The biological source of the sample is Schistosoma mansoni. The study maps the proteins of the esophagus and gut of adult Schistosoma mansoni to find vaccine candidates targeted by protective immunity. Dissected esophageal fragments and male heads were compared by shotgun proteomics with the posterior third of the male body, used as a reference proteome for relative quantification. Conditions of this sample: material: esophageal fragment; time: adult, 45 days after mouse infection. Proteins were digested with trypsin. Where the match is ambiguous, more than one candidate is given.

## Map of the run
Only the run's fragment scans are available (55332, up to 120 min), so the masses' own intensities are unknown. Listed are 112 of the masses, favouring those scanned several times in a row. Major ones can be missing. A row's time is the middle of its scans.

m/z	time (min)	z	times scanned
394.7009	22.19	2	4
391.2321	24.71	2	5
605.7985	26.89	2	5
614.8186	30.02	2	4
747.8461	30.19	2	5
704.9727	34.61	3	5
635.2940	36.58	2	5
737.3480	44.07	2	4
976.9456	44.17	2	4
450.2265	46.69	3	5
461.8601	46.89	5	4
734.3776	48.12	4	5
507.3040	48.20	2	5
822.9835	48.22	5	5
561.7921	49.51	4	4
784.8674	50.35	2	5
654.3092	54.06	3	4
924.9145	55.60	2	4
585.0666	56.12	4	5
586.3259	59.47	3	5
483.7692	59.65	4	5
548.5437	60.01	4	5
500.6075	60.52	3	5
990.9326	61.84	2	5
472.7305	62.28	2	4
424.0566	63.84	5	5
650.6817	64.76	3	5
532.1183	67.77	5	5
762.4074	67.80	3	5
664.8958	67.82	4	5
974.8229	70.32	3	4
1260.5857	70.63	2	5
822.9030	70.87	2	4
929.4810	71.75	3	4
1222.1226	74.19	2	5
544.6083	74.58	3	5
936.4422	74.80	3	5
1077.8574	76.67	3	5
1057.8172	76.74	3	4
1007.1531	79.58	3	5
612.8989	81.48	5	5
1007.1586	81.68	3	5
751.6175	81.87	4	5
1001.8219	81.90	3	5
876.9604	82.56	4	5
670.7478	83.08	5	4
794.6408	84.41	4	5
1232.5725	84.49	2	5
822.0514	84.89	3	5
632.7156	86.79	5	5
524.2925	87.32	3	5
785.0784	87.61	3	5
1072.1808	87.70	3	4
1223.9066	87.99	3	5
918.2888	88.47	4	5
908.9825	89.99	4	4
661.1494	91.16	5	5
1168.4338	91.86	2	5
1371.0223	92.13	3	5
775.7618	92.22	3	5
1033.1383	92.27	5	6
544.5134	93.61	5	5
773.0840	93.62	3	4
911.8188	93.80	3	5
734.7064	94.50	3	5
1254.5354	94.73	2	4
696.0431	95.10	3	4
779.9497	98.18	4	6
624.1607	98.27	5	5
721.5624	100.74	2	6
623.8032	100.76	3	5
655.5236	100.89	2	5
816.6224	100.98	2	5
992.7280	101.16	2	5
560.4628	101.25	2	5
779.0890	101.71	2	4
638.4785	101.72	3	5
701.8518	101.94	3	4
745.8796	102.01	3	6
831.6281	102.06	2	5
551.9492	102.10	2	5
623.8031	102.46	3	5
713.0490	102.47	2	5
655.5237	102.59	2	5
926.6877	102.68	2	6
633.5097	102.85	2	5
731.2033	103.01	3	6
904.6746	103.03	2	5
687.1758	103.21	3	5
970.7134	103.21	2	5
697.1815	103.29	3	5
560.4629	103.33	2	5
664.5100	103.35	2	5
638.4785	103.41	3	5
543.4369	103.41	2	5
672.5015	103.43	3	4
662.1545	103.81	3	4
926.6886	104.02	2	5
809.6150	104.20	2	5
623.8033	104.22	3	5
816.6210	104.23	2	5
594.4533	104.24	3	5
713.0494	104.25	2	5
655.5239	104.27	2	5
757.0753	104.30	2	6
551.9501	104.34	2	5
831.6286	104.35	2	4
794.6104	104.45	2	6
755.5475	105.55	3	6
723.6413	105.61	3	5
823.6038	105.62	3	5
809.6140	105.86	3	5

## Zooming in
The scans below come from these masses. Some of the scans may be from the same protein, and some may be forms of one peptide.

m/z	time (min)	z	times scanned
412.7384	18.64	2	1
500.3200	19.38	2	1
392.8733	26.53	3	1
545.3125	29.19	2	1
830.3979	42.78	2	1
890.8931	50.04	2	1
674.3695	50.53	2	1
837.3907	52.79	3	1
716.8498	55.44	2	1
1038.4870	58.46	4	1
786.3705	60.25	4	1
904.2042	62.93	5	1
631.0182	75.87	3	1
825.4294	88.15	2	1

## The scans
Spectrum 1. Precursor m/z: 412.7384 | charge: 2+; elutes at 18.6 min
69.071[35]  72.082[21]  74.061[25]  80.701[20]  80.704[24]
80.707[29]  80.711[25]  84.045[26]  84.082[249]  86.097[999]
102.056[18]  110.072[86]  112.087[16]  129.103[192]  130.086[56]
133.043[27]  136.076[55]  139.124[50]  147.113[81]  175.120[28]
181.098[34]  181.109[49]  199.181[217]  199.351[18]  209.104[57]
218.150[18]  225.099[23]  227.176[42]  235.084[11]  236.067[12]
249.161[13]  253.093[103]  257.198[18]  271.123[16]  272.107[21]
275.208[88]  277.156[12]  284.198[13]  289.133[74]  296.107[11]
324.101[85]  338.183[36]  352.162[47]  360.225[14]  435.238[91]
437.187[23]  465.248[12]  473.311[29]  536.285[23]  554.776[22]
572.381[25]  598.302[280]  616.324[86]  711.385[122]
Rank 1: DHVLAAAK, probability 0.90
Fragment assignments: immonium L/I 86.097; immonium K-NH3 84.082; y1-H2O 129.103; b2 253.093; immonium H 110.072; y1 147.113; y1-NH3 130.086; b3 352.162; y5 473.311; y6 572.381; b5 536.285; a2 225.099; immonium V 72.082; y2 218.150; y4 360.225; int(VLA) 284.198; b4 465.248; b2-H2O 235.084

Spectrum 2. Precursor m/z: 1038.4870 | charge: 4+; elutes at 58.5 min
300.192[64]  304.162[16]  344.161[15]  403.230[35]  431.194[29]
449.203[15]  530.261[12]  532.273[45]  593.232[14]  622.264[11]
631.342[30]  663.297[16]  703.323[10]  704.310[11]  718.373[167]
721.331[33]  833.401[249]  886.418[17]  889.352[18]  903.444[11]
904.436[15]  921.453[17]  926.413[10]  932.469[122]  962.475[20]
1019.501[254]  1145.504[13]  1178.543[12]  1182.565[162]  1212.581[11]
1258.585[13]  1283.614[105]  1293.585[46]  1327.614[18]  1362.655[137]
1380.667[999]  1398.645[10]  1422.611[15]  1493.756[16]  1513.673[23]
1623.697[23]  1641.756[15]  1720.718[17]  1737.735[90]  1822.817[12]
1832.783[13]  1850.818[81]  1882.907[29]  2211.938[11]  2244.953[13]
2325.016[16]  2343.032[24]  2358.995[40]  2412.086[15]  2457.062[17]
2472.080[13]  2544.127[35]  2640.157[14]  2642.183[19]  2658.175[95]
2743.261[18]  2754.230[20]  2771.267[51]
Rank 1: SLVFNC[Carbamidomethyl]SLPGHDADKQLSEDESNNLPTYSVDSVEVER, probability 0.99
Fragment assignments: y12 1380.667; y9 1019.501; y7 833.401; y6 718.373; y10 1182.565; y12-H2O 1362.655; y8 932.469; y11 1283.614; b24 2658.175; b3 300.192; b25 2771.267; y4 532.273; y3 403.230; b23 2544.127; b6 721.331; y5 631.342; b17 1882.907; b14 1513.673; b25-NH3 2754.230; b12 1327.614; a25 2743.261; b8 921.453; y2 304.162; y13 1493.756; int(PTYSVD) 663.297; b15 1641.756; int(PTYS) 449.203; b22-H2O 2412.086; b24-H2O 2640.157; int(PGHDAD) 593.232; b11 1212.581; b6-NH3 704.310; b8-H2O 903.444; b6-H2O 703.323; b13 1398.645

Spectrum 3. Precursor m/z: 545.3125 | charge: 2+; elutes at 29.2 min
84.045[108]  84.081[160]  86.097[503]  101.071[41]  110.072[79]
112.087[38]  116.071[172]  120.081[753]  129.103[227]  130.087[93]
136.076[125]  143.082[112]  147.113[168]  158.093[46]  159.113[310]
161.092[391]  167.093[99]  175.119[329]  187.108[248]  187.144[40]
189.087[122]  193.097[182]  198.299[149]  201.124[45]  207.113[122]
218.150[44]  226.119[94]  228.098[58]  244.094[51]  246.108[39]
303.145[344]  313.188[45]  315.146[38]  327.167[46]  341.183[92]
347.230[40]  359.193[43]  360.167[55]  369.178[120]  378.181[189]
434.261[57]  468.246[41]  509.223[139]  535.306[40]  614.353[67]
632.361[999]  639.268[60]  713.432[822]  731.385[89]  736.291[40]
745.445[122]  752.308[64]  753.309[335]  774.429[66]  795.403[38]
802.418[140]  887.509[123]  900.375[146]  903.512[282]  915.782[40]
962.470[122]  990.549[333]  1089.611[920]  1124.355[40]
Rank 1: VSGTLPTSTVK, probability 0.99
Fragment assignments: y6 632.361; prec 1089.611; immonium L/I 86.097; y10 990.549; a2 159.113; y9 903.512; b2 187.108; y1-H2O 129.103; y1 147.113; immonium K-NH3 84.081; y7 745.445; b3-H2O 226.119; y1-NH3 130.087; y6-H2O 614.353; int(SGT-H2O) 228.098; y4 434.261; b4-H2O 327.167; int(SGTL) 359.193; y3 347.230; y5 535.306; int(SGT) 246.108

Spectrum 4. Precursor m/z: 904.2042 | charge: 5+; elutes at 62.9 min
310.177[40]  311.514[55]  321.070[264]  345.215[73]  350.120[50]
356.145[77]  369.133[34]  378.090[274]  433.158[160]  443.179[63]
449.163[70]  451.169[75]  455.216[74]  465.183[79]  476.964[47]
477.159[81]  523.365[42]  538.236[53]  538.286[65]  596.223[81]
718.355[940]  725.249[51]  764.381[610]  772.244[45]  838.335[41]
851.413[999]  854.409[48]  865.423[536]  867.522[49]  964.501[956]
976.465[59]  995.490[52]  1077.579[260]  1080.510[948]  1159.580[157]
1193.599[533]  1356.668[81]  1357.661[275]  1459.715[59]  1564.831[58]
Rank 1: C[Carbamidomethyl]C[Carbamidomethyl]GVNGYEDYRESIPIAC[Carbamidomethyl]C[Carbamidomethyl]DHHVSTC[Carbamidomethyl]LNALLSPEEVYK isolated at M+1, probability 0.50; else C[Carbamidomethyl]C[Carbamidomethyl]GVN[Deamidated]GYEDYRESIPIAC[Carbamidomethyl]C[Carbamidomethyl]DHHVSTC[Carbamidomethyl]LNALLSPEEVYK, probability 0.10
Fragment assignments, taking the likeliest candidate: y7 851.413; y8 964.501; y6 764.381; b3 378.090; b2 321.070; y9 1077.579; b4 477.159; int(PEE) 356.145; int(PEEV) 455.216; a4 449.163; y4 538.286; int(SPEE) 443.179; y2 310.177

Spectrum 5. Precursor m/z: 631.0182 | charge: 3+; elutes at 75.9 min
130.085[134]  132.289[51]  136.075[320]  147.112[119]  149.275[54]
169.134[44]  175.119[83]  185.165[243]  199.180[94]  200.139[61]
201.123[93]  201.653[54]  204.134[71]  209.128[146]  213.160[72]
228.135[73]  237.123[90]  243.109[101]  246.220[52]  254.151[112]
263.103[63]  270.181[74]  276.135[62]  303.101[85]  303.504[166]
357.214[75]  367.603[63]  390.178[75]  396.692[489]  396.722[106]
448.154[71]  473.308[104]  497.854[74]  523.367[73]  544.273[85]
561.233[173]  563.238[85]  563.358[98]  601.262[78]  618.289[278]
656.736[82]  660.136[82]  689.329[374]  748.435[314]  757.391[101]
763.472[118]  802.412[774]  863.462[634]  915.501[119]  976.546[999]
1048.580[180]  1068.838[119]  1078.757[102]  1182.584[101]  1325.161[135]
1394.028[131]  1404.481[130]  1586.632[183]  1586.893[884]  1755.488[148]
Rank 1: IKDMSNIIIDFQNLVK, probability 0.99
Fragment assignments: y8 976.546; b7 802.412; y7 863.462; b6 689.329; y6 748.435; y1-NH3 130.085; b8 915.501; y1 147.112; y4 473.308; int(FQN) 390.178; b3 357.214

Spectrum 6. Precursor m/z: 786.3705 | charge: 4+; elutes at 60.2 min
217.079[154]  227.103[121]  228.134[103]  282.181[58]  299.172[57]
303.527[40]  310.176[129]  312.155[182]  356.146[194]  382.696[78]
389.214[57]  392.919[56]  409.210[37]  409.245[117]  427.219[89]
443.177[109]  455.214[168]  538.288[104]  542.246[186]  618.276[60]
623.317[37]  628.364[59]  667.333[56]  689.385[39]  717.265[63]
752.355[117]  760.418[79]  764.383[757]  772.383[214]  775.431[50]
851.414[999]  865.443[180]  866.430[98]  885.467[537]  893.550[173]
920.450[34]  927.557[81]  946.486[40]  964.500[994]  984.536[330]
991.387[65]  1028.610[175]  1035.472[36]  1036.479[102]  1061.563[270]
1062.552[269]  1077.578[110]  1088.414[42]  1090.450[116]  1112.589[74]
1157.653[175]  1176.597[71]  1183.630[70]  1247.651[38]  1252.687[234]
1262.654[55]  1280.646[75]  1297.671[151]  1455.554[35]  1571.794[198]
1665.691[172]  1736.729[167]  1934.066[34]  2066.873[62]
Rank 1: ESIPIAC[Carbamidomethyl]C[Carbamidomethyl]DHHVSTC[Carbamidomethyl]LNALLSPEEVYK, probability 0.90
Fragment assignments: y7 851.414; y8 964.500; y6 764.383; int(PEE) 356.146; b3-H2O 312.155; int(PEEV) 455.214; b2 217.079; y2 310.176; int(PE) 227.103; y3 409.245; y9 1077.578; int(SPEE) 443.177; y4 538.288; int(LN) 228.134; b4 427.219; y6++ 382.696; int(PIAC[Carbamidomethyl]C[Carbamidomethyl]D) 717.265; int(PEEVY) 618.276; int(PIA) 282.181; int(LNA) 299.172; y5 667.333; y11 1262.654; y8-H2O 946.486; b4-H2O 409.210; y11-NH3++ 623.317
Looks chimeric with: KGTLEDQIVQANPVLEAYGNAK [z=3] - y4 389.214; y7 752.355; b7 772.383; y8 865.443; b8 885.467; b9 984.536; y10 1061.563; b10 1112.589; b11 1183.630; b12 1297.671

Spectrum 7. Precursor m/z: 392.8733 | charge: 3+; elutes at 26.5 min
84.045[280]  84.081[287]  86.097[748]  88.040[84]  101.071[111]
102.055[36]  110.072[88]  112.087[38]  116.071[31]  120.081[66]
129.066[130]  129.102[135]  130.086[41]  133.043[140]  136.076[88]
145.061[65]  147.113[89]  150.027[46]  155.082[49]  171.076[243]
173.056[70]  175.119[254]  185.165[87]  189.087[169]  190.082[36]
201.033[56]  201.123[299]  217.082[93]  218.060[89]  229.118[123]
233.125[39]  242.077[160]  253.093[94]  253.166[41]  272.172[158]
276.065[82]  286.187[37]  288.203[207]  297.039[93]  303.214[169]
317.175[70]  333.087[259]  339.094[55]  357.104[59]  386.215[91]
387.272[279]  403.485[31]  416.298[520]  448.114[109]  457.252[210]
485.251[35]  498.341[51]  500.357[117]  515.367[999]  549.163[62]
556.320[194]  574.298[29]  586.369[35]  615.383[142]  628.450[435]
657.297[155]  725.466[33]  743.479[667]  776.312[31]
Rank 1: TDGC[Carbamidomethyl]DIVIRK, probability 0.99
Fragment assignments: y4 515.367; immonium L/I 86.097; y6 743.479; y3 416.298; y5 628.450; int(DI-CO) 201.123; immonium K-NH3 84.081; int(DGC[Carbamidomethyl]) 333.087; a2 189.087; y2 303.214; immonium C(cam) 133.043; y1-H2O 129.102; int(DI) 229.118; int(DGC[Carbamidomethyl]D) 448.114; b2 217.082; int(GC[Carbamidomethyl]) 218.060; y1 147.113; immonium D 88.040; int(C[Carbamidomethyl]D) 276.065; int(DG) 173.056; int(DG-CO) 145.061; b5 549.163; y4-NH3 498.341; y1-NH3 130.086; immonium R-NH3 112.087; y2-NH3 286.187; y6-H2O 725.466

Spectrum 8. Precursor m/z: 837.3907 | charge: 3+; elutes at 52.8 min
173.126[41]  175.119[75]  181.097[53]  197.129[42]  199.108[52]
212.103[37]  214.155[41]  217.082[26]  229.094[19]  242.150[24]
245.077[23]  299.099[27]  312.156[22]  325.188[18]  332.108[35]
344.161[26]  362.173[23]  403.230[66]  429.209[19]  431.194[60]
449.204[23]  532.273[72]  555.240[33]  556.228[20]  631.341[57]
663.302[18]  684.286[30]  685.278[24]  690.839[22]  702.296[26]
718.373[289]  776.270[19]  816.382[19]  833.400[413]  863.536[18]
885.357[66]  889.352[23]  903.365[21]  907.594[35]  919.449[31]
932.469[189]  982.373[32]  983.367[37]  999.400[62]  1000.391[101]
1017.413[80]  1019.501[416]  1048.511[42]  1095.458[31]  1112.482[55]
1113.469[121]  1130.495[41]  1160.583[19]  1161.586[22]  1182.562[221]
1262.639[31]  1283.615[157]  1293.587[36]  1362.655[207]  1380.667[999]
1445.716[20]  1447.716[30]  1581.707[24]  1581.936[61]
Compared with scan 2, the neutral mass is about 1640.77 Da lighter. Shared peaks include scan 2's y5, y6, y7, y8, y9, y10, y11 and y12. Moved by the same mass: that scan's b23 to 903.365 (b8 here), b24 to 1017.413 (b9 here), b25 to 1130.495 (b10 here).
Rank 1: QLSEDESNNLPTYSVDSVEVER, probability 0.99
Fragment assignments: y12 1380.667; y9 1019.501; y7 833.400; y6 718.373; y10 1182.562; y12-H2O 1362.655; y8 932.469; y11 1283.615; b10-NH3 1113.469; b9-NH3 1000.391; b9 1017.413; y1 175.119; y4 532.273; b8-H2O 885.357; y3 403.230; b9-H2O 999.400; y5 631.341; b10-H2O 1112.482; int(PT-H2O) 181.097; int(PT) 199.108; a2 214.155; b10 1130.495; int(SED) 332.108; b5-H2O 555.240; b6-H2O 684.286; int(PTY-H2O) 344.161; int(SE) 217.082; b6 702.296; b2 242.150; int(PTY) 362.173; int(ED) 245.077; int(PTYS) 449.204; b3-NH3 312.156; y12++ 690.839; b8 903.365; b5-NH3 556.228; y7-NH3 816.382; int(NN) 229.094; int(SNNL) 429.209; int(PTYSVD) 663.302; int(NLP) 325.188

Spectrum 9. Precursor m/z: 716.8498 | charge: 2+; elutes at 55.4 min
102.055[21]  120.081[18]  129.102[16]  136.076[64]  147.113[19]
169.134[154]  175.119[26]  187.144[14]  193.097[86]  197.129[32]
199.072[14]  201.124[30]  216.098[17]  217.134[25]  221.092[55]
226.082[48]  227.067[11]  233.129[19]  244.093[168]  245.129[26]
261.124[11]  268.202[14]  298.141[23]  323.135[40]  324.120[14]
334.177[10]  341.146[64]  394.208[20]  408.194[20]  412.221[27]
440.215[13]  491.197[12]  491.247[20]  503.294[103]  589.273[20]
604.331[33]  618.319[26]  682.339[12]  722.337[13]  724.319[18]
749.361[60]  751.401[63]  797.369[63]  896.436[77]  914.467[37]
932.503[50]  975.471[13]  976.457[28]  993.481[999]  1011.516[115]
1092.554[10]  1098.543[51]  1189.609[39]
Rank 1: ENPVPFMDSIQR, probability 0.99
Fragment assignments: y8 993.481; b2 244.093; int(PV-CO) 169.134; y4 503.294; y7 896.436; b3 341.146; b7-H2O 797.369; y6 749.361; b2-H2O 226.082; b3-H2O 323.135; y10 1189.609; int(PV) 197.129; int(SI) 201.124; y8-NH3 976.457; a4 412.221; y1 175.119; int(PF) 245.129; y5 618.319; int(PF-CO) 217.134; a1 102.055; immonium F 120.081; a2 216.098; b3-NH3 324.120; b4 440.215; y8-H2O 975.471; int(PFMD) 491.197; b2-NH3 227.067; y9 1092.554
Looks chimeric with: GYISPYFLNTEK [z=2] - y1 147.113; b2 221.092; b3 334.177; y4 491.247; y5 604.331; y6 751.401; y7 914.467; y8 1011.516; y9 1098.543

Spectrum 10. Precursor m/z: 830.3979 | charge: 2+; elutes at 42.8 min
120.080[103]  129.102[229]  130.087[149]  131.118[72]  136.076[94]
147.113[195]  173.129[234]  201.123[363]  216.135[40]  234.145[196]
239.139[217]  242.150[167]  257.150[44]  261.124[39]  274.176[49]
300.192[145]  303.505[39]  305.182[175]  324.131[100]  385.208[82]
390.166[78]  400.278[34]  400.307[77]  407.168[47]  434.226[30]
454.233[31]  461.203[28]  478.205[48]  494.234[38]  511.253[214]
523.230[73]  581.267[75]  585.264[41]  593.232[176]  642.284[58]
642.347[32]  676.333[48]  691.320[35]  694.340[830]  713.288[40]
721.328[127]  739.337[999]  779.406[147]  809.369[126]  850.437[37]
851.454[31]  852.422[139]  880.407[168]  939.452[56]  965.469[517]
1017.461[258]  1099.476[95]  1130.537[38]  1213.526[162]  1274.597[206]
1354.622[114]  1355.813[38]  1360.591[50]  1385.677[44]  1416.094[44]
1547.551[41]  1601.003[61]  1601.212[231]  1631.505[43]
Rank 1: SLVFNC[Carbamidomethyl]SLPGHDADK, probability 0.99
Fragment assignments: y7 739.337; b2 201.123; a2 173.129; y1-H2O 129.102; y1 147.113; int(PGHDAD) 593.232; y11 1213.526; y1-NH3 130.087; b3 300.192; y8 852.422; b6 721.328; immonium F 120.080; int(HDA) 324.131; y10 1099.476; y6 642.284; y9 939.452; y12 1360.591; int(PGHDA) 478.205; int(PGHD) 407.168; y5 585.264; b13-NH3++ 691.320

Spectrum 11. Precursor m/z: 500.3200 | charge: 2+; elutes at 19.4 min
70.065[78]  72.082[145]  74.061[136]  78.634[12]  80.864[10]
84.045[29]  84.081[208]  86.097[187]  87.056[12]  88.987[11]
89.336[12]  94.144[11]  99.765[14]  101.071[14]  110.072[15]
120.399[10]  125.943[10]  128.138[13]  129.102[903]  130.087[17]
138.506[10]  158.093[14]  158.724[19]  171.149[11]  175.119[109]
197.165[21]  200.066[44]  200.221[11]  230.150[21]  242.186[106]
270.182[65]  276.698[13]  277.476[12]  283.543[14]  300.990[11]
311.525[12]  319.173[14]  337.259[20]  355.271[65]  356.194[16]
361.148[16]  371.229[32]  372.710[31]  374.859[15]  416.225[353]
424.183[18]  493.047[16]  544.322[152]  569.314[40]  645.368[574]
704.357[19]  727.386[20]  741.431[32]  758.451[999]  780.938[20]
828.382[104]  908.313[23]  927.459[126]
Rank 1: IKLTKPSGR, probability 0.99
Fragment assignments: y7 758.451; y6 645.368; y4 416.225; immonium K-NH3 84.081; immonium L/I 86.097; y5 544.322; immonium T 74.061; y1 175.119; b2 242.186; immonium P 70.065; b3 355.271; y7-NH3 741.431; int(TK) 230.150; b3-H2O 337.259; y3 319.173; y1-NH3 158.093

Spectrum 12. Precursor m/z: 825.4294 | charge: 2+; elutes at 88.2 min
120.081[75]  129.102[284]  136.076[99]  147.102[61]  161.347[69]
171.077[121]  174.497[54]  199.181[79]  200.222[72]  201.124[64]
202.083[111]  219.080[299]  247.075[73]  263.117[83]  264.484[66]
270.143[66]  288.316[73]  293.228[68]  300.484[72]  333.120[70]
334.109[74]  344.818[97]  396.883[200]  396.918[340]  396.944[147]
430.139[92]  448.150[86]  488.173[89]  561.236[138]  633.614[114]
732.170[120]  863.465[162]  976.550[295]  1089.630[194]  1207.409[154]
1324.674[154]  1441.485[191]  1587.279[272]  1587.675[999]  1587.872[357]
Compared with scan 5, the neutral mass is about 241.19 Da lighter. Recurring here: that scan's y7 and y8. Shifted by that mass: that scan's b6 to 448.150 (b4 here), b7 to 561.236 (b5 here).
Rank 1: DMSNIIIDFQNLVK, probability 0.90
Fragment assignments: a2 219.080; y8 976.550; y1-H2O 129.102; y9 1089.630; y7 863.465; b5 561.236; b4-H2O 430.139; b4 448.150; immonium F 120.081; b3 334.109; b2 247.075

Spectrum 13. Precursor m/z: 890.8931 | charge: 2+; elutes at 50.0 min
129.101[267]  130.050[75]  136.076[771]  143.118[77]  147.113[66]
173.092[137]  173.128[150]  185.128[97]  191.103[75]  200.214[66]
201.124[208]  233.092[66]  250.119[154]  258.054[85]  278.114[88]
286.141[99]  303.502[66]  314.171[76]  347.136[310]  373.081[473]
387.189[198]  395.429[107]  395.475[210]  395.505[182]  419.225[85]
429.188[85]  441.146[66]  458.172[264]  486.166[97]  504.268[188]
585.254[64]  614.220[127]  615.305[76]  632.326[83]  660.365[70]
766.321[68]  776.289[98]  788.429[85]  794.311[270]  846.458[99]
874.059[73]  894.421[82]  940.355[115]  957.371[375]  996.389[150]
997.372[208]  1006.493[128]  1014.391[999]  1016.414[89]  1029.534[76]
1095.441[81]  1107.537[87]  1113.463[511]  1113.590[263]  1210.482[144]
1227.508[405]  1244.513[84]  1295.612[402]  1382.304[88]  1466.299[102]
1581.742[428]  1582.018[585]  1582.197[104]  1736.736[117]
Rank 1: QYHSDYYGVNYSIAT, probability 0.99
Fragment assignments: b8 1014.391; immonium Y 136.076; b9 1113.463; b10 1227.508; b7 957.371; b6 794.311; b8-NH3 997.372; b8-H2O 996.389; b10-NH3 1210.482; y2-H2O 173.092; b5-NH3 614.220; b7-NH3 940.355; b3 429.188; b9-H2O 1095.441; y2 191.103

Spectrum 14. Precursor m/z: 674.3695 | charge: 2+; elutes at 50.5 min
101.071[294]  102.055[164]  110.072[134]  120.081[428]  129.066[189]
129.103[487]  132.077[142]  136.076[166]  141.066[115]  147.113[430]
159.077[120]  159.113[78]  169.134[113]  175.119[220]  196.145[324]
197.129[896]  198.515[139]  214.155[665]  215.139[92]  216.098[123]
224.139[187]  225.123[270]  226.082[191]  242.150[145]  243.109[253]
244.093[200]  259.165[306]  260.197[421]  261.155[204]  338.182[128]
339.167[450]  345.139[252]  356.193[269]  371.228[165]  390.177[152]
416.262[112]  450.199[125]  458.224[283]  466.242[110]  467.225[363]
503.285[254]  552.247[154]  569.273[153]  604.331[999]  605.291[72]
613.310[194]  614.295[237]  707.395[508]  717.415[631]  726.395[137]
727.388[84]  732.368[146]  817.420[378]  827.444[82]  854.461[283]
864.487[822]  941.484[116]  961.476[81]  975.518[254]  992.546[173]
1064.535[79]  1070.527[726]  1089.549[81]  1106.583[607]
Rank 1: QLNQFLTNEIK, probability 0.99
Fragment assignments: y5 604.331; int(LT-H2O) 197.129; y7 864.487; b9-H2O 1070.527; a2 214.155; y6 717.415; y9 1106.583; y1-H2O 129.103; b3-NH3 339.167; y1 147.113; immonium F 120.081; y2 260.197; b4-NH3 467.225; a1 101.071; int(LTNE) 458.224; b2-NH3 225.123; b3 356.193; y4 503.285; y8-NH3 975.518; int(NQ) 243.109; int(TNE) 345.139; b5-NH3 614.295; int(NE) 244.093; b5-H2O 613.310; int(NE-H2O) 226.082; b2-H2O 224.139; y8 992.546; y3-H2O 371.228; immonium E 102.055; int(NQF) 390.177; b2 242.150; b6-H2O 726.395; b3-H2O 338.182; int(TN) 216.098; b8-H2O 941.484; b4-H2O 466.242; int(LT) 215.139; b7-H2O 827.444; y9-NH3 1089.549
Looks chimeric with: FRDLVADLQTQNSDLQR [z=3] - y1 175.119; y3 416.262; y6 732.368; b7 817.420; y8 961.476

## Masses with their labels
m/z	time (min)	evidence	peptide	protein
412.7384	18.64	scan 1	DHVLAAAK	Eukaryotic translation initiation factor 3 subunit C (G4LYI7)
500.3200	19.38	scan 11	IKLTKPSGR	Complement component 1 Q subcomponent-binding protein, mitochondrial (A0A5K4FBN8)
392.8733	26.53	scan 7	TDGC[Carbamidomethyl]DIVIRK	Complement component 1 Q subcomponent-binding protein, mitochondrial (A0A5K4FBN8)
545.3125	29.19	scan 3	VSGTLPTSTVK	Eukaryotic translation initiation factor 3 subunit C (G4LYI7)
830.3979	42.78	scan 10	SLVFNC[Carbamidomethyl]SLPGHDADK	Complement component 1 Q subcomponent-binding protein, mitochondrial (A0A5K4FBN8)
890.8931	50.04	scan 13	QYHSDYYGVNYSIAT	Tetraspanin (Q86D97)
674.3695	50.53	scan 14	QLNQFLTNEIK	Complement component 1 Q subcomponent-binding protein, mitochondrial (A0A5K4FBN8)
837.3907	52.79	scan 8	QLSEDESNNLPTYSVDSVEVER	Complement component 1 Q subcomponent-binding protein, mitochondrial (A0A5K4FBN8)
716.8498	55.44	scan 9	ENPVPFMDSIQR	Tetraspanin (Q86D97)
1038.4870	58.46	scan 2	SLVFNC[Carbamidomethyl]SLPGHDADKQLSEDESNNLPTYSVDSVEVER	Complement component 1 Q subcomponent-binding protein, mitochondrial (A0A5K4FBN8)
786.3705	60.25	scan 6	ESIPIAC[Carbamidomethyl]C[Carbamidomethyl]DHHVSTC[Carbamidomethyl]LNALLSPEEVYK	Tetraspanin (Q86D97)
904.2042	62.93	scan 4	C[Carbamidomethyl]C[Carbamidomethyl]GVNGYEDYRESIPIAC[Carbamidomethyl]C[Carbamidomethyl]DHHVSTC[Carbamidomethyl]LNALLSPEEVYK isolated at M+1 (only a guess)	Tetraspanin (Q86D97), if the peptide is right
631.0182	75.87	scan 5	IKDMSNIIIDFQNLVK	Eukaryotic translation initiation factor 3 subunit C (G4LYI7)
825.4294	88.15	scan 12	DMSNIIIDFQNLVK	Eukaryotic translation initiation factor 3 subunit C (G4LYI7)

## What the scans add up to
- Scans 1, 3, 5 and 12: 4 peptides of Eukaryotic translation initiation factor 3 subunit C (G4LYI7). These scans cover residues 63-78, 177-187 and 698-705 of its 869 residues.
- Scans 2, 7, 8, 10, 11 and 14: 6 peptides of Complement component 1 Q subcomponent-binding protein, mitochondrial (A0A5K4FBN8). These scans cover residues 47-57, 77-86 and 133-178 of its 239 residues.
- Scans 6, 9 and 13: 3 peptides of Tetraspanin (Q86D97). These scans cover residues 136-147, 162-188 and 233-247 of its 247 residues. Scan 4 may belong here too.